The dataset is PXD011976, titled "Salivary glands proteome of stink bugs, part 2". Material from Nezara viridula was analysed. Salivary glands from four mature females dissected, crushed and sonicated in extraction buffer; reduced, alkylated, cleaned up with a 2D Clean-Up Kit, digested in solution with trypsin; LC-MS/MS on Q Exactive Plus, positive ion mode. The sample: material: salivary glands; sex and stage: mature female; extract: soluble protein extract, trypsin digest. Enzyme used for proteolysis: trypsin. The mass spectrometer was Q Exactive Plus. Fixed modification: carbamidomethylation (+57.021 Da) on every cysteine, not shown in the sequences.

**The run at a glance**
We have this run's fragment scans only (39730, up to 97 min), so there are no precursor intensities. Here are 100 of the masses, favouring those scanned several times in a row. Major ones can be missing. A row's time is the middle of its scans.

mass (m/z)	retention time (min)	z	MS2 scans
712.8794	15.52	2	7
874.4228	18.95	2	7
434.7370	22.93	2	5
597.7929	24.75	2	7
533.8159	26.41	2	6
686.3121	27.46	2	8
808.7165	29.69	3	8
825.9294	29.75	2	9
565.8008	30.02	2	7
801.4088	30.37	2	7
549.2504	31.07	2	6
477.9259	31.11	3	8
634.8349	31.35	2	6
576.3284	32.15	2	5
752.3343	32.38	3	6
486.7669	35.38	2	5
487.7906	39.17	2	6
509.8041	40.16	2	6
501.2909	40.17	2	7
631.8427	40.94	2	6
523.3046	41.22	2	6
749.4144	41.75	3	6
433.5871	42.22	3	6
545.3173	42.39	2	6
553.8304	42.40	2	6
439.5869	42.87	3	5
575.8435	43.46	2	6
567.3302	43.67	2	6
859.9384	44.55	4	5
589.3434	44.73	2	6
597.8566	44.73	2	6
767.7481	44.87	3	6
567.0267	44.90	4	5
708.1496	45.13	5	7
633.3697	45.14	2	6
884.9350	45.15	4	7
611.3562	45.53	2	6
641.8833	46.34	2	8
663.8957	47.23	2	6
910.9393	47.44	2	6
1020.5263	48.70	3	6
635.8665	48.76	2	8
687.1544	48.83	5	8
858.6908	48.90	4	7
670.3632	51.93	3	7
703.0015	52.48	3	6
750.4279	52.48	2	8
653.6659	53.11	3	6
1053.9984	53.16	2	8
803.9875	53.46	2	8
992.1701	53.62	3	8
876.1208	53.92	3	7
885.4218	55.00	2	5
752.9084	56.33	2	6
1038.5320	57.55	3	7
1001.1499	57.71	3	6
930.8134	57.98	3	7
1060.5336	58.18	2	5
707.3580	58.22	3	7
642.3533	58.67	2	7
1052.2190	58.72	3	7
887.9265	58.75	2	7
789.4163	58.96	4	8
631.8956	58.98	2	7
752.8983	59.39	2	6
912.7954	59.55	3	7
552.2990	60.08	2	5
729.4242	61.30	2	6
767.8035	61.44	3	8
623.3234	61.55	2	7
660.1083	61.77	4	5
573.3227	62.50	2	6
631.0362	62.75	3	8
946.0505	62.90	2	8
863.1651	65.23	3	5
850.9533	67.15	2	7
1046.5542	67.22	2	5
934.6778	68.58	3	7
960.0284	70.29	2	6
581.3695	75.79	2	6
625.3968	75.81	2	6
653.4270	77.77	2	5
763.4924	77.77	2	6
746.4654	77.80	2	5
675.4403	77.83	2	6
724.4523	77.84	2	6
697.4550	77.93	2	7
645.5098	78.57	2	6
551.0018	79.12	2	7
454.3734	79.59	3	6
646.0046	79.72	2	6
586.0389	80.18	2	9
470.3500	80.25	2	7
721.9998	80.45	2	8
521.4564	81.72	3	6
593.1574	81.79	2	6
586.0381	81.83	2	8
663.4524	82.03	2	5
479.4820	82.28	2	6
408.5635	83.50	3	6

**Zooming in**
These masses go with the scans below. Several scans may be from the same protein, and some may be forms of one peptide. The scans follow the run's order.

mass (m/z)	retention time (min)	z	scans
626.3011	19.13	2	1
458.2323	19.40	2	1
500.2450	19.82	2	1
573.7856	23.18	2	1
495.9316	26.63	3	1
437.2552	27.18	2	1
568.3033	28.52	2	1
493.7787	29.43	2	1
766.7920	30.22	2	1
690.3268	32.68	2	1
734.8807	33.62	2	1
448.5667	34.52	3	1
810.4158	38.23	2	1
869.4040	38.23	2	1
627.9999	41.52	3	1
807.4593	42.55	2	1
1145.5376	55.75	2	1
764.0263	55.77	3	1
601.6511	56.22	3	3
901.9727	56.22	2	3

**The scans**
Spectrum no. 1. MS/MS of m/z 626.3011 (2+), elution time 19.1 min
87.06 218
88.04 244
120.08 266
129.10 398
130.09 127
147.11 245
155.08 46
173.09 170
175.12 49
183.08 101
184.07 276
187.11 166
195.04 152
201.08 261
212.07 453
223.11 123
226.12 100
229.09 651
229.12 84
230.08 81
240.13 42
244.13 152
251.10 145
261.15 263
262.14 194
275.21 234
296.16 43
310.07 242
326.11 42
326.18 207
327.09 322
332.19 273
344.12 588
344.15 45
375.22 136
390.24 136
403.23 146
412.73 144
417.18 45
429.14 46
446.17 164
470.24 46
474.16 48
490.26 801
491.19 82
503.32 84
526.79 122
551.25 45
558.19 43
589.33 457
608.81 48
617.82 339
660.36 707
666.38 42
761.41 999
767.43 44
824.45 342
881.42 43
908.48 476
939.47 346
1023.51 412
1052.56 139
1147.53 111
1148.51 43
Hits:
- NNDFTAVSAANK: 99%
Source protein: phenylalanine--tRNA ligase (NEZAVI_LOCUS9356, A0A9P0MKZ4)
Peak identities: a1 at 87.06; immonium D at 88.04; immonium F at 120.08; y1-H2O at 129.10; y1-NH3 at 130.09; y1 at 147.11; internal TA-H2O at 155.08; internal TA at 173.09; internal VS at 187.11; b2-NH3 at 212.07; b2 at 229.09; internal ND at 230.08; y2-NH3 at 244.13; y2 at 261.15; b3-H2O at 326.11; b3-NH3 at 327.09; y3 at 332.19; b3 at 344.12; internal SAAN at 344.15; y4 at 403.23; b4-NH3 at 474.16; y5 at 490.26; b4 at 491.19; y6 at 589.33; y7 at 660.36; y8 at 761.41; y9 at 908.48; y10 at 1023.51
Another precursor seems to contribute: EALDGTYIDKK, charge 2, m/z 626.82; its peaks: b2 at 201.08; y2 at 275.21; y3 at 390.24; y4 at 503.32; y5 at 666.38; y6 at 767.43; y7 at 824.45; y8 at 939.47; y9 at 1052.56

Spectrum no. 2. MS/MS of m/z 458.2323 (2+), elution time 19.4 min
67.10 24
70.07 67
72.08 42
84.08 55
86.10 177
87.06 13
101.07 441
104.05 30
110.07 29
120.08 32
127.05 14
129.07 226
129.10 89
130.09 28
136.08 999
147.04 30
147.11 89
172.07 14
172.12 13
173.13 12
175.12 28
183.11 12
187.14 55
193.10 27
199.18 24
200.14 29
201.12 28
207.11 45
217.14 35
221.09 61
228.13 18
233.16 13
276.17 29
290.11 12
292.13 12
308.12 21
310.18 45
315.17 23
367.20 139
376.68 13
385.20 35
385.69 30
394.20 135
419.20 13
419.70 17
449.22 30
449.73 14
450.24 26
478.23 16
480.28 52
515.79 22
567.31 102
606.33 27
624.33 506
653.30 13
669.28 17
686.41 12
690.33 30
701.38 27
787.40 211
Hits:
- GAYGSIGYK: 99%
Source protein: phenylalanine--tRNA ligase (NEZAVI_LOCUS9356, A0A9P0MKZ4)
Peak identities: immonium K-NH3 at 84.08; immonium L/I at 86.10; a2 at 101.07; b2 at 129.07; y1-H2O at 129.10; y1-NH3 at 130.09; immonium Y at 136.08; y1 at 147.11; internal SI-CO at 173.13; internal SI-H2O at 183.11; internal YG-CO at 193.10; internal SI at 201.12; internal YG at 221.09; internal YGS-H2O at 290.11; b3 at 292.13; internal YGS at 308.12; y2 at 310.18; internal GSIG at 315.17; y3 at 367.20; y7-H2O++ at 385.20; y7-NH3++ at 385.69; y7++ at 394.20; p-H2O++ at 449.22; y4 at 480.28; y5 at 567.31; y6-H2O at 606.33; y6 at 624.33; y7 at 787.40

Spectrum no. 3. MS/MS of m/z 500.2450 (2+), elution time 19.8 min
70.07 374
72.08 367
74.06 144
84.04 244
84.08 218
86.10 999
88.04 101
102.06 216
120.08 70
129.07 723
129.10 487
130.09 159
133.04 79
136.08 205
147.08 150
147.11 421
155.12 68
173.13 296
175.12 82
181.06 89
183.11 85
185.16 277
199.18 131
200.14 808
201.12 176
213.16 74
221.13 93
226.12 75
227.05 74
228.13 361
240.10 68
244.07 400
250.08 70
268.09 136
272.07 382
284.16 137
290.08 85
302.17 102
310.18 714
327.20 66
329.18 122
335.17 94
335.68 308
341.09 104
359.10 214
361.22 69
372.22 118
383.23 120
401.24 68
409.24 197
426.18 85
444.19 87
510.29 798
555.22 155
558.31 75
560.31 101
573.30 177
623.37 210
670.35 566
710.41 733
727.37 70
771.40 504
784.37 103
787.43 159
Hits:
- ECSITVYK: 99%
Source protein: phenylalanine--tRNA ligase (NEZAVI_LOCUS9356, A0A9P0MKZ4)
Peak identities: immonium V at 72.08; immonium T at 74.06; immonium E-H2O at 84.04; immonium K-NH3 at 84.08; immonium L/I at 86.10; a1 at 102.06; y1-H2O at 129.10; y1-NH3 at 130.09; immonium C(cam) at 133.04; immonium Y at 136.08; y1 at 147.11; b2-H2O at 272.07; internal SIT-H2O at 284.16; b2 at 290.08; internal SIT at 302.17; y2 at 310.18; b3-H2O at 359.10; internal SITV at 401.24; y3 at 409.24; y4 at 510.29; y5 at 623.37; y6 at 710.41

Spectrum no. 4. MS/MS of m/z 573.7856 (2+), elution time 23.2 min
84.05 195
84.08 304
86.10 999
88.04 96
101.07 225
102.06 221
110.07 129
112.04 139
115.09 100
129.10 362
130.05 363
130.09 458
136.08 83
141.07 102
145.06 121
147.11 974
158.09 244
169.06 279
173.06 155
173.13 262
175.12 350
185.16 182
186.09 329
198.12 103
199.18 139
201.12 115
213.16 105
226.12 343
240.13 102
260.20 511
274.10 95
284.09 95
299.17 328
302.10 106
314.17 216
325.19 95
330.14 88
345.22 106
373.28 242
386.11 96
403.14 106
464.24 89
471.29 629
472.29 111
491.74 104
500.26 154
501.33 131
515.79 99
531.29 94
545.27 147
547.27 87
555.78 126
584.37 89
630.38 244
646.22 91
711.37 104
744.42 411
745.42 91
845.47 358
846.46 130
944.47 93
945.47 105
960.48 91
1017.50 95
Hits:
- (ac)-SGDTNEQLLK: 99%
Source protein: phenylalanine--tRNA ligase (NEZAVI_LOCUS9356, A0A9P0MKZ4)
Peak identities: immonium E-H2O at 84.05; immonium K-NH3 at 84.08; immonium L/I at 86.10; immonium D at 88.04; immonium Q at 101.07; a1 at 102.06; y1-H2O at 129.10; b1 at 130.05; y1-NH3 at 130.09; internal GD-CO at 145.06; y1 at 147.11; b2-H2O at 169.06; internal GD at 173.06; y2 at 260.20; a3 at 274.10; b3-H2O at 284.09; b3 at 302.10; y3 at 373.28; b4 at 403.14; y9-H2O++ at 500.26; y4 at 501.33; y5 at 630.38; b6 at 646.22; y6 at 744.42; y7 at 845.47; y8 at 960.48

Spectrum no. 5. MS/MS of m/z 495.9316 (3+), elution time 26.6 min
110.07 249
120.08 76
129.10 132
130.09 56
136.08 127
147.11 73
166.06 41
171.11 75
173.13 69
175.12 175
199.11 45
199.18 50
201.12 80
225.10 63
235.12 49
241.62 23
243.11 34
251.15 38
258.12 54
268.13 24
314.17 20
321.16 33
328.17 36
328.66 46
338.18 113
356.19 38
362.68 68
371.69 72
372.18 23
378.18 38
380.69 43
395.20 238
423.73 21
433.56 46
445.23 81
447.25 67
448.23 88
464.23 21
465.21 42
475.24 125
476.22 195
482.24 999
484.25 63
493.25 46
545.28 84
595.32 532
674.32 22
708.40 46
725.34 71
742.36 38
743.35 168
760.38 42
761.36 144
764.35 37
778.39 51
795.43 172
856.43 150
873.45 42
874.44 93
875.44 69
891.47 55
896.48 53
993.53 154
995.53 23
Hits:
- QNIHPTSIISGYR: 99%
Source protein: T-complex protein 1 subunit alpha (NEZAVI_LOCUS8617, A0A9P0HC39)
Peak identities: immonium H at 110.07; immonium Y at 136.08; internal PT-CO at 171.11; internal SI-CO at 173.13; y1 at 175.12; internal PT at 199.11; internal SI at 201.12; b2-H2O at 225.10; internal HP at 235.12; y4++ at 241.62; b2 at 243.11; internal IH at 251.15; y2-NH3 at 321.16; y2 at 338.18; b3 at 356.19; y3-NH3 at 378.18; b7-H2O++ at 380.69; y3 at 395.20; y4-H2O at 464.23; y4-NH3 at 465.21; b4-H2O at 475.24; b4-NH3 at 476.22; y4 at 482.24; b4 at 493.25; y5 at 595.32; b6-NH3 at 674.32; y6 at 708.40; b7-H2O at 760.38; b7-NH3 at 761.36; b7 at 778.39; y7 at 795.43; b8-H2O at 873.45; b8-NH3 at 874.44; b8 at 891.47; y8 at 896.48; y9 at 993.53

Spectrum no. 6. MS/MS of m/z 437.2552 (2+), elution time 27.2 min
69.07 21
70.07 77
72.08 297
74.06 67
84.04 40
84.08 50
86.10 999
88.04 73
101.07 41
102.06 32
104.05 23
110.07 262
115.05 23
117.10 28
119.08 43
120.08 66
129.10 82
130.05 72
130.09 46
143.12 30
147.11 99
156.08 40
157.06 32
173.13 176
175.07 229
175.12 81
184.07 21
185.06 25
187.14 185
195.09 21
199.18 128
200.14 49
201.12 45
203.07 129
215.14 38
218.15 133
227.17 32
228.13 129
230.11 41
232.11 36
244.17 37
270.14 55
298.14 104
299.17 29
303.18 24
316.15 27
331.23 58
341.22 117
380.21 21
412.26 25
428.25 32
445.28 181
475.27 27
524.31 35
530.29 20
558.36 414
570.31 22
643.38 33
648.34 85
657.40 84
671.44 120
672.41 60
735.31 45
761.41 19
Hits:
- DSIINIAK: 99%
Source protein: T-complex protein 1 subunit alpha (NEZAVI_LOCUS8617, A0A9P0HC39)
Peak identities: immonium K-NH3 at 84.08; immonium L/I at 86.10; a1 at 88.04; y1-H2O at 129.10; y1-NH3 at 130.09; y1 at 147.11; a2 at 175.07; b2-H2O at 185.06; internal II-CO at 199.18; y2-H2O at 200.14; y2-NH3 at 201.12; b2 at 203.07; y2 at 218.15; internal II at 227.17; internal IN at 228.13; b3-H2O at 298.14; internal NIA at 299.17; b3 at 316.15; y3 at 331.23; internal IIN at 341.22; internal INIA at 412.26; p-H2O++ at 428.25; y4 at 445.28; y5 at 558.36; y6 at 671.44

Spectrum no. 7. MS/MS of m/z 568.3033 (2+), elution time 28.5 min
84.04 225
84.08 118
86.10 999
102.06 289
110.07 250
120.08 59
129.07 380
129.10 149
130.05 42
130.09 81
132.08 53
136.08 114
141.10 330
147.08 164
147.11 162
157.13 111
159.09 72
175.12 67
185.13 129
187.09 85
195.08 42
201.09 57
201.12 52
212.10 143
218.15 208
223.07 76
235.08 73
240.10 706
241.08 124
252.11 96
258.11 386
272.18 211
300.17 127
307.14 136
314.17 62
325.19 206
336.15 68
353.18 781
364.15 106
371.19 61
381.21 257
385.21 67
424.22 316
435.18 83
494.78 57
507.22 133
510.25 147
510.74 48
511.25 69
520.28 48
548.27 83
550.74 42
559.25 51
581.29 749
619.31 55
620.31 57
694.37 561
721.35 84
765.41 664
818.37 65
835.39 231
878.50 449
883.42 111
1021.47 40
Hits:
- EQLAIAEYAK: 99%
Source protein: T-complex protein 1 subunit alpha (NEZAVI_LOCUS8617, A0A9P0HC39)
Peak identities: immonium E-H2O at 84.04; immonium K-NH3 at 84.08; immonium L/I at 86.10; a1 at 102.06; y1-H2O at 129.10; y1-NH3 at 130.09; immonium Y at 136.08; y1 at 147.11; internal LA-CO at 157.13; internal LA at 185.13; internal AE at 201.09; y2-NH3 at 201.12; y2 at 218.15; b2-H2O at 240.10; b2-NH3 at 241.08; b2 at 258.11; internal IAE at 314.17; b3-H2O at 353.18; internal AEY at 364.15; b3 at 371.19; y3 at 381.21; internal AIAE at 385.21; b4-H2O at 424.22; internal AEYA at 435.18; y9-H2O++ at 494.78; y4 at 510.25; y5 at 581.29; y6 at 694.37; y7 at 765.41; y8 at 878.50
Another precursor seems to contribute: LWNTLAECK, charge 2, m/z 567.78; its peaks: b2 at 300.17; y2 at 307.14; y4 at 507.22; y5 at 620.31; y6 at 721.35; y7 at 835.39; y8 at 1021.47

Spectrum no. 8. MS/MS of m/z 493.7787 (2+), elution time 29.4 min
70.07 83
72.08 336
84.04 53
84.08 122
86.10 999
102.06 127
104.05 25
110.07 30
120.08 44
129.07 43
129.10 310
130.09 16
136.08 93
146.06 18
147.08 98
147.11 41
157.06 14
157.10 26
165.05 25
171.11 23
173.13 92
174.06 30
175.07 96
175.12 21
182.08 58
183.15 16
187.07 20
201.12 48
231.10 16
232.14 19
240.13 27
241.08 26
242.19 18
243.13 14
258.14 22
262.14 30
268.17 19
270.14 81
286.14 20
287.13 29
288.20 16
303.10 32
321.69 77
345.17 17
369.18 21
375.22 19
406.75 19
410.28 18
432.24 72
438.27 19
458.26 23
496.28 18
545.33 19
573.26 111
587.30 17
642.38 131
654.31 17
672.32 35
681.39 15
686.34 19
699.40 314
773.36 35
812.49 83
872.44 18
Hits:
- SSLGPLGLDK: 99%
Source protein: T-complex protein 1 subunit alpha (NEZAVI_LOCUS8617, A0A9P0HC39)
Peak identities: immonium P at 70.07; immonium K-NH3 at 84.08; immonium L/I at 86.10; y1-H2O at 129.10; y1-NH3 at 130.09; a2 at 147.08; y1 at 147.11; b2-H2O at 157.06; internal LG at 171.11; internal SL-CO at 173.13; b2 at 175.07; internal SL at 201.12; internal SLG-H2O at 240.13; internal SLG at 258.14; y2 at 262.14; internal LGP at 268.17; b3-H2O at 270.14; internal GLD at 286.14; y6++ at 321.69; b4 at 345.17; y3 at 375.22; y8++ at 406.75; y4 at 432.24; internal PLGLD at 496.28; y5 at 545.33; y6 at 642.38; y7-H2O at 681.39; y7 at 699.40; y8 at 812.49

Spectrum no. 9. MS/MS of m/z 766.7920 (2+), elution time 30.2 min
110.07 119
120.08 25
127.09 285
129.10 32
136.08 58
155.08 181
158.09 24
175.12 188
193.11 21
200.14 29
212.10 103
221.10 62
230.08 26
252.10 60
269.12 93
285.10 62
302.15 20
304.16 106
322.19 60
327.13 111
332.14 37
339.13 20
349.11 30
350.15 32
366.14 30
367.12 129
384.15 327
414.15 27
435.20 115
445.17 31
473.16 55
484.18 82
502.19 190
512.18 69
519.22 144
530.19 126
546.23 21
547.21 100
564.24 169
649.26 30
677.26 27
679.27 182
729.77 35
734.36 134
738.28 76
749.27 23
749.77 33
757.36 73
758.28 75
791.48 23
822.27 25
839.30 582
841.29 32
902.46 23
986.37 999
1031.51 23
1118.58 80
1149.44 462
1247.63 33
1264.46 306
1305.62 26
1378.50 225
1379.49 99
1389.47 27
Hits:
- GPNDYFCDEMER: 99%
Source protein: T-complex protein 1 subunit alpha (NEZAVI_LOCUS8617, A0A9P0HC39)
Peak identities: immonium F at 120.08; a2 at 127.09; immonium Y at 136.08; b2 at 155.08; y1-NH3 at 158.09; y1 at 175.12; internal PN at 212.10; internal ND at 230.08; b3-NH3 at 252.10; b3 at 269.12; y2 at 304.16; internal PND at 327.13; b4-H2O at 366.14; b4-NH3 at 367.12; b4 at 384.15; y3 at 435.20; a5 at 519.22; b5-NH3 at 530.19; y4-H2O at 546.23; b5 at 547.21; y4 at 564.24; b6-NH3 at 677.26; y5 at 679.27; y11-NH3++ at 729.77; y11++ at 738.28; p-NH3++ at 758.28; y6-NH3 at 822.27; y6 at 839.30; y7 at 986.37; y8 at 1149.44; y9 at 1264.46; y10 at 1378.50

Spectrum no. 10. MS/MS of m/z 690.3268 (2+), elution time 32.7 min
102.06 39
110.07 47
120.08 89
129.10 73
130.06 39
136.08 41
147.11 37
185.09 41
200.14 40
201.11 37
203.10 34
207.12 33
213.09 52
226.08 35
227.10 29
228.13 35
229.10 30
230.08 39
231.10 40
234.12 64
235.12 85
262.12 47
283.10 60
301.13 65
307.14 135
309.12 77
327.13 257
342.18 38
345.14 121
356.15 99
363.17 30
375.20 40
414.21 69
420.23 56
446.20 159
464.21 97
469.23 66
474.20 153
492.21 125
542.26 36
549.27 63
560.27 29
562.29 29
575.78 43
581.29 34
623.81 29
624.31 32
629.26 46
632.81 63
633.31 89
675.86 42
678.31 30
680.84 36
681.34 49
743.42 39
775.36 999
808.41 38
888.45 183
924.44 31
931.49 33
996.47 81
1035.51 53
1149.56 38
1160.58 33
Hits:
- ETNFIPEEICK: 99%
Source protein: phenylalanine--tRNA ligase (NEZAVI_LOCUS9356, A0A9P0MKZ4)
Peak identities: a1 at 102.06; immonium F at 120.08; y1-H2O at 129.10; y1 at 147.11; a2 at 203.10; b2-H2O at 213.09; internal PE at 227.10; b2 at 231.10; internal NF-CO at 234.12; internal NF at 262.12; y2 at 307.14; b3-H2O at 327.13; b3 at 345.14; internal PEE at 356.15; internal TNF at 363.17; internal NFI at 375.20; y3 at 420.23; a4 at 464.21; internal IPEE at 469.23; b4-H2O at 474.20; b4 at 492.21; y4 at 549.27; internal PEEIC at 629.26; y5 at 678.31; y6 at 775.36; y7 at 888.45; y8 at 1035.51; y9 at 1149.56

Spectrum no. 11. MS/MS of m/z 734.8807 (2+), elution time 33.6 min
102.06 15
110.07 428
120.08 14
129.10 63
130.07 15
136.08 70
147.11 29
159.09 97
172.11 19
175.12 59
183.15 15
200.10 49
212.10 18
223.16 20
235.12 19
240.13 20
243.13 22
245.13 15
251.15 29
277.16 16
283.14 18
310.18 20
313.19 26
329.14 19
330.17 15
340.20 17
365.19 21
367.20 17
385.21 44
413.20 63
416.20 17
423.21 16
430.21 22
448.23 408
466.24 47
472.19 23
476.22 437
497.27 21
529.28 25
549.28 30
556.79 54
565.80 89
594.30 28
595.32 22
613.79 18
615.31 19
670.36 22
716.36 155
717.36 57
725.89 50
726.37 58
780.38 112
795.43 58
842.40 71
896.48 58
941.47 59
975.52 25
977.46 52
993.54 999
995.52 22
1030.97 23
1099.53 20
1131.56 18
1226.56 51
Against scan 5, the neutral mass is about 17.03 Da lighter. Shared peaks include scan 5's y1, y5, y7, y8 and y9. Shifted by that mass: scan 5's b4 to 476.22.
Hits:
- (pyro)-QNIHPTSIISGYR: 99%
Source protein: T-complex protein 1 subunit alpha (NEZAVI_LOCUS8617, A0A9P0HC39)
Peak identities: immonium H at 110.07; immonium Y at 136.08; y1 at 175.12; internal IH-CO at 223.16; internal HP at 235.12; internal IH at 251.15; internal NIH at 365.19; a4 at 448.23; b4 at 476.22; y9++ at 497.27; y10-H2O++ at 556.79; y10++ at 565.80; y5 at 595.32; y12-H2O++ at 670.36; p-NH3++ at 726.37; y7 at 795.43; y8 at 896.48; y9-H2O at 975.52; y9 at 993.54

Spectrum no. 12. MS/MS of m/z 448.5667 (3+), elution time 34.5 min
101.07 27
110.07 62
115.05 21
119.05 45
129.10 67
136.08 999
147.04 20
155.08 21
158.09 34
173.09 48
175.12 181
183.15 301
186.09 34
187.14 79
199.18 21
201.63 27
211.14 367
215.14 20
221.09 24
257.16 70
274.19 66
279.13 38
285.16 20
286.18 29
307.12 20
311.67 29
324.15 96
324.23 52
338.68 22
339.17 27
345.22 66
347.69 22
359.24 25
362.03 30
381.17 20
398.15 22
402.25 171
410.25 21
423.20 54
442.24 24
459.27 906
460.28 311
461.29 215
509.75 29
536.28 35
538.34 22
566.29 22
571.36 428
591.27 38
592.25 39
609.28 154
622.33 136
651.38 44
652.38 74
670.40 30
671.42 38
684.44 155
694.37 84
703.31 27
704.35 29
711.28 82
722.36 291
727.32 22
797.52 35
Hits:
- WHGLDLYGGAVR: 99%
Source protein: T-complex protein 1 subunit alpha (NEZAVI_LOCUS8617, A0A9P0HC39)
Peak identities: immonium H at 110.07; internal GG at 115.05; immonium Y at 136.08; y1-NH3 at 158.09; y1 at 175.12; internal GGA at 186.09; y4++ at 201.63; internal YG at 221.09; y2-NH3 at 257.16; y2 at 274.19; internal GGAV at 285.16; y6++ at 311.67; b2 at 324.15; y3 at 345.22; b3 at 381.17; y4 at 402.25; internal HGLD at 423.20; y5-NH3 at 442.24; y5 at 459.27; b5-H2O at 591.27; b5 at 609.28; y6 at 622.33; a6 at 694.37; b6-H2O at 704.35; b6 at 722.36

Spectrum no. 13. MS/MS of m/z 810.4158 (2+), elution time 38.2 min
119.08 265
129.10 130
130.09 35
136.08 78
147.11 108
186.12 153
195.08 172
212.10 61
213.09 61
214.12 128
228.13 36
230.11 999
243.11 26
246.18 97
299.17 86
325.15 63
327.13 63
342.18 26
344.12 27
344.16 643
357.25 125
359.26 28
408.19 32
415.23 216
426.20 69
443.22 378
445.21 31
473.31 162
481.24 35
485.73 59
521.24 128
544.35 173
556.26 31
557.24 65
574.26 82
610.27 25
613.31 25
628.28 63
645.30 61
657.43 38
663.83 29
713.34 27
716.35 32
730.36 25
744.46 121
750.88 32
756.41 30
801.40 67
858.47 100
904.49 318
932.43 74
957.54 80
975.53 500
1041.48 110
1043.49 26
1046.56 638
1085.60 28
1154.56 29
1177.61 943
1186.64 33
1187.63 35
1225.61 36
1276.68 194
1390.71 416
Hits:
- TQNVMAACSIANIVK: 99%
Source protein: T-complex protein 1 subunit alpha (NEZAVI_LOCUS8617, A0A9P0HC39)
Peak identities: y1-H2O at 129.10; y1-NH3 at 130.09; y1 at 147.11; internal NV-CO at 186.12; b2-H2O at 212.10; b2-NH3 at 213.09; internal NV at 214.12; internal NI at 228.13; b2 at 230.11; internal QN at 243.11; y2 at 246.18; internal IAN at 299.17; b3-NH3 at 327.13; internal QNV at 342.18; b3 at 344.16; y3 at 359.26; a4 at 415.23; b4-NH3 at 426.20; b4 at 443.22; y4 at 473.31; y5 at 544.35; b5-H2O at 556.26; b5-NH3 at 557.24; b5 at 574.26; b6-NH3 at 628.28; b6 at 645.30; y6 at 657.43; y7 at 744.46; y14-H2O++ at 750.88; y8 at 904.49; y9 at 975.53; y10 at 1046.56; y11 at 1177.61; y12 at 1276.68; y13 at 1390.71

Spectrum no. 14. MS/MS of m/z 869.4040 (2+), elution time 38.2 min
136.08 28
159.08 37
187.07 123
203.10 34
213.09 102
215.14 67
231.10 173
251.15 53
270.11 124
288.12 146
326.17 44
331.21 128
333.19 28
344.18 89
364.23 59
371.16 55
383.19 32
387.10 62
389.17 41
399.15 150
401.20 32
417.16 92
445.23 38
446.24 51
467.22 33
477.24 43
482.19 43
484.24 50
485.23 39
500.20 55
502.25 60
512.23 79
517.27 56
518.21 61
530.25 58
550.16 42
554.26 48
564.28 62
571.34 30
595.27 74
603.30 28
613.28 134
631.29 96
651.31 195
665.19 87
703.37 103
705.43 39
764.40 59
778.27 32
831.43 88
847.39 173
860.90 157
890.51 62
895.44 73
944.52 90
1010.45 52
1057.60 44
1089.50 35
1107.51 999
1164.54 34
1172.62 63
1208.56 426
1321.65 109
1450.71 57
Hits:
- GETELTPDMISSGSWK: 99%
Source protein: phenylalanine--tRNA ligase (NEZAVI_LOCUS9356, A0A9P0MKZ4)
Peak identities: a2 at 159.08; b2 at 187.07; internal ET-CO at 203.10; internal PD at 213.09; internal LT at 215.14; internal ET at 231.10; b3-H2O at 270.11; b3 at 288.12; internal TEL-H2O at 326.17; y2 at 333.19; internal TEL at 344.18; a4 at 389.17; b4-H2O at 399.15; b4 at 417.16; internal TELT at 445.23; y4 at 477.24; a5 at 502.25; b5-H2O at 512.23; b5 at 530.25; y10++ at 554.26; y5 at 564.28; a6 at 603.30; b6-H2O at 613.28; b6 at 631.29; y6 at 651.31; y7 at 764.40; y8 at 895.44; y9 at 1010.45; y10-H2O at 1089.50; y10 at 1107.51; y11 at 1208.56; y12 at 1321.65

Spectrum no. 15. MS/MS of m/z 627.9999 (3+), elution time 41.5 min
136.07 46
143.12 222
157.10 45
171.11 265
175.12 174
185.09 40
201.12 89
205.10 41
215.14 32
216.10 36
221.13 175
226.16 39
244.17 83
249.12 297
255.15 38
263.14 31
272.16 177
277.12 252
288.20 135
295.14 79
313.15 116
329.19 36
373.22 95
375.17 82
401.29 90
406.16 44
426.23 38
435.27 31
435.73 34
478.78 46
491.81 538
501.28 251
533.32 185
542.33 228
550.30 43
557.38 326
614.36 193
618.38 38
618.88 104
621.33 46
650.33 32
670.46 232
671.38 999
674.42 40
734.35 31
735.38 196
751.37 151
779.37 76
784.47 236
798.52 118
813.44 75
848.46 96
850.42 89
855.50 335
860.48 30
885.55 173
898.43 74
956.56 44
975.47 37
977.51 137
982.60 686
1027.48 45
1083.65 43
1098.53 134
Hits:
- TFKPYNFEALGIQTPR: 99%
Source protein: phenylalanine--tRNA ligase (NEZAVI_LOCUS9356, A0A9P0MKZ4)
Peak identities: immonium Y at 136.07; y1 at 175.12; a2 at 221.13; b2 at 249.12; y2-NH3 at 255.15; y3 at 373.22; internal PYN at 375.17; y4 at 501.28; y5 at 614.36; y6 at 671.38; b6-NH3 at 734.35; b6 at 751.37; y7 at 784.47; y8 at 855.50; b8 at 1027.48; b9 at 1098.53

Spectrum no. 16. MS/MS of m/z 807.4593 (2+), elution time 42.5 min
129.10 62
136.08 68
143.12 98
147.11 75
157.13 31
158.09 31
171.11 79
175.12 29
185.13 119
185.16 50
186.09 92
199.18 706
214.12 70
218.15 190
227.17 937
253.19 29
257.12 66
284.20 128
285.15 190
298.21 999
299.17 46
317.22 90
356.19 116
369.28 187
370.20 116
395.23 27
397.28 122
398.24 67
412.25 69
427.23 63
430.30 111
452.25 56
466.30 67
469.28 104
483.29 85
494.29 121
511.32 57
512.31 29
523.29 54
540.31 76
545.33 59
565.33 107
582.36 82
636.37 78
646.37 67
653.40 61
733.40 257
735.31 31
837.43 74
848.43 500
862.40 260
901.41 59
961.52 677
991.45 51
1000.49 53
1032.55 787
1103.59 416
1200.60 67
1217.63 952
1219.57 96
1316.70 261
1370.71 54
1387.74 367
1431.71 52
Hits:
- ILAVNAALDSTDLVAK: 99%
Source protein: T-complex protein 1 subunit alpha (NEZAVI_LOCUS8617, A0A9P0HC39)
Peak identities: y1-H2O at 129.10; internal AV-CO at 143.12; y1 at 147.11; internal NA-CO at 158.09; internal AV at 171.11; internal NA at 186.09; a2 at 199.18; internal VN at 214.12; y2 at 218.15; b2 at 227.17; internal NAA at 257.12; internal LAV at 284.20; internal AVN at 285.15; b3 at 298.21; y3 at 317.22; internal AVNA at 356.19; a4 at 369.28; internal NAAL at 370.20; b4 at 397.28; internal LAVN at 398.24; y4 at 430.30; b5-NH3 at 494.29; b5 at 511.32; y5 at 545.33; b6-NH3 at 565.33; b6 at 582.36; b7-NH3 at 636.37; y6 at 646.37; b7 at 653.40; y7 at 733.40; y8 at 848.43; y9 at 961.52; y10 at 1032.55; y11 at 1103.59; y12-NH3 at 1200.60; y12 at 1217.63; y13 at 1316.70; y14-NH3 at 1370.71; y14 at 1387.74
Another precursor seems to contribute: AILVDLEPGTMDSVR, charge 2, m/z 808.42; its peaks: y1 at 175.12; b2 at 185.13; y8 at 862.40; y9 at 991.45; y11 at 1219.57; y13 at 1431.71

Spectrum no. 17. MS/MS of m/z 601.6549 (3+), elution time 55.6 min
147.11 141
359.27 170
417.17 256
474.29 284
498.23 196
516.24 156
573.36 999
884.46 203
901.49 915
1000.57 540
Hits:
- SNNTVSTVVDNVVDLVK: 99%
Source protein: phenylalanine--tRNA ligase (NEZAVI_LOCUS9356, A0A9P0MKZ4)
Peak identities: y1 at 147.11; y3 at 359.27; b4 at 417.17; y4 at 474.29; b5-H2O at 498.23; b5 at 516.24; y5 at 573.36; y8 at 901.49; y9 at 1000.57

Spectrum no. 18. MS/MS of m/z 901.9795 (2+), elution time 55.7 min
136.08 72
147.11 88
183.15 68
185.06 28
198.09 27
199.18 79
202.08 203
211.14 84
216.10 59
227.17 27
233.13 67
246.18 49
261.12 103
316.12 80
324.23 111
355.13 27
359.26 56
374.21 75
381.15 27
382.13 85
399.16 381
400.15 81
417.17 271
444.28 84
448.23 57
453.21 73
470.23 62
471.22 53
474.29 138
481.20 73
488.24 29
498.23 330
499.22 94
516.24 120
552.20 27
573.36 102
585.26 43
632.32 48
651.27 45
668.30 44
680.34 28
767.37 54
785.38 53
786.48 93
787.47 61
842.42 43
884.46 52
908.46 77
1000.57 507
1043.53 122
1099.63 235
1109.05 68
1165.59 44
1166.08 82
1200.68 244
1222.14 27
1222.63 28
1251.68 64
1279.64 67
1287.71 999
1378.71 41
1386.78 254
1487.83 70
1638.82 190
Same neutral mass as scan 17, at another charge and at about the same time. Recurring here: that scan's b4, b5, y1, y3, y4, y5 and y9.
Hits:
- SNNTVSTVVDNVVDLVK: 99%
Source protein: phenylalanine--tRNA ligase (NEZAVI_LOCUS9356, A0A9P0MKZ4)
Peak identities: y1 at 147.11; b2-NH3 at 185.06; internal NT-H2O at 198.09; b2 at 202.08; internal NT at 216.10; y2 at 246.18; b3 at 316.12; y3 at 359.26; b4-H2O at 399.16; b4-NH3 at 400.15; b4 at 417.17; y4 at 474.29; a5 at 488.24; b5-H2O at 498.23; b5 at 516.24; y5 at 573.36; b6-H2O at 585.26; b8-H2O at 785.38; y9 at 1000.57; y10 at 1099.63; y11 at 1200.68; y12 at 1287.71; y13 at 1386.78; y14 at 1487.83; b16-H2O at 1638.82

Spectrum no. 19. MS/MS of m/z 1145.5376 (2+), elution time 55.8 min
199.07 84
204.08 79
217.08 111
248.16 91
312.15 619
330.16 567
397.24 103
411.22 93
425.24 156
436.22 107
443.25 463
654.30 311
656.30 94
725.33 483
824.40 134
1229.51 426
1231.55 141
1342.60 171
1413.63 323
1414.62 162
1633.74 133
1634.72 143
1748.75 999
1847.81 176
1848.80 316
Hits:
- ESILVN(deam)GYALNCMVASMGMTK: 90%
Source protein: T-complex protein 1 subunit alpha (NEZAVI_LOCUS8617, A0A9P0HC39)
Peak identities: b2-H2O at 199.07; b2 at 217.08; y2 at 248.16; b3-H2O at 312.15; b3 at 330.16; b4-H2O at 425.24; y4 at 436.22; b4 at 443.25; y6 at 654.30; y7 at 725.33; y8 at 824.40; y11 at 1229.51; y12 at 1342.60; y13 at 1413.63; y15 at 1633.74; y16 at 1748.75; y17 at 1847.81; y17 iso1 at 1848.80

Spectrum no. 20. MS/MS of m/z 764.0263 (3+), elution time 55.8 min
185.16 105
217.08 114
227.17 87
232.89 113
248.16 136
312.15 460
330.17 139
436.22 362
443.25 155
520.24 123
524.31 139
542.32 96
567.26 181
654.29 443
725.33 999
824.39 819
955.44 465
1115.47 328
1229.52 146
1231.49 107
The same neutral mass as scan 19, in a different charge state and at about the same time. The peaks in common include that scan's b3, b4, y2, y4, y6, y7, y8 and y11.
Hits:
- ESILVN(deam)GYALNCMVASMGMTK: 85%
Source protein: T-complex protein 1 subunit alpha (NEZAVI_LOCUS8617, A0A9P0HC39)
Peak identities: b2 at 217.08; internal IL at 227.17; y2 at 248.16; b3-H2O at 312.15; b3 at 330.17; y4 at 436.22; b4 at 443.25; b5-H2O at 524.31; b5 at 542.32; y5 at 567.26; y6 at 654.29; y7 at 725.33; y8 at 824.39; y9 at 955.44; y10 at 1115.47; y11 at 1229.52

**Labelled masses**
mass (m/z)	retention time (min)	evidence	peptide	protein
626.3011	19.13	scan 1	NNDFTAVSAANK	phenylalanine--tRNA ligase (A0A9P0MKZ4)
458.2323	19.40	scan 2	GAYGSIGYK	phenylalanine--tRNA ligase (A0A9P0MKZ4)
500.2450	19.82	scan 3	ECSITVYK	phenylalanine--tRNA ligase (A0A9P0MKZ4)
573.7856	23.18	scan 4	(ac)-SGDTNEQLLK	phenylalanine--tRNA ligase (A0A9P0MKZ4)
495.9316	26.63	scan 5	QNIHPTSIISGYR	T-complex protein 1 subunit alpha (A0A9P0HC39)
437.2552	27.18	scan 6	DSIINIAK	T-complex protein 1 subunit alpha (A0A9P0HC39)
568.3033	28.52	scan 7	EQLAIAEYAK	T-complex protein 1 subunit alpha (A0A9P0HC39)
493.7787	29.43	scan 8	SSLGPLGLDK	T-complex protein 1 subunit alpha (A0A9P0HC39)
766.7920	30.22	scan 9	GPNDYFCDEMER	T-complex protein 1 subunit alpha (A0A9P0HC39)
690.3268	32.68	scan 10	ETNFIPEEICK	phenylalanine--tRNA ligase (A0A9P0MKZ4)
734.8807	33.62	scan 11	(pyro)-QNIHPTSIISGYR	T-complex protein 1 subunit alpha (A0A9P0HC39)
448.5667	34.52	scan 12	WHGLDLYGGAVR	T-complex protein 1 subunit alpha (A0A9P0HC39)
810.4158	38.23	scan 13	TQNVMAACSIANIVK	T-complex protein 1 subunit alpha (A0A9P0HC39)
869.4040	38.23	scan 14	GETELTPDMISSGSWK	phenylalanine--tRNA ligase (A0A9P0MKZ4)
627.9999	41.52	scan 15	TFKPYNFEALGIQTPR	phenylalanine--tRNA ligase (A0A9P0MKZ4)
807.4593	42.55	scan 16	ILAVNAALDSTDLVAK	T-complex protein 1 subunit alpha (A0A9P0HC39)
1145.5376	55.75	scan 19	ESILVN(deam)GYALNCMVASMGMTK	T-complex protein 1 subunit alpha (A0A9P0HC39)
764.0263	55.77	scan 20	ESILVN(deam)GYALNCMVASMGMTK	T-complex protein 1 subunit alpha (A0A9P0HC39)
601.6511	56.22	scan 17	SNNTVSTVVDNVVDLVK	phenylalanine--tRNA ligase (A0A9P0MKZ4)
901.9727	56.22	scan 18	SNNTVSTVVDNVVDLVK	phenylalanine--tRNA ligase (A0A9P0MKZ4)

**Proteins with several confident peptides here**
- Scans 1, 2, 3, 4, 10, 14, 15, 17 and 18: 8 peptides of phenylalanine--tRNA ligase (NEZAVI_LOCUS9356, A0A9P0MKZ4). These scans cover residues 2-11, 121-137, 145-156, 167-174, 188-203, 206-221, 284-294 and 303-311 of its 499 residues.
- Scans 5, 6, 7, 8, 9, 11, 12, 13, 16, 19 and 20: 9 peptides of T-complex protein 1 subunit alpha (NEZAVI_LOCUS8617, A0A9P0HC39). These scans cover residues 22-46, 113-125, 149-156, 210-230, 382-393, 437-446, 454-469 and 488-499 of its 550 residues.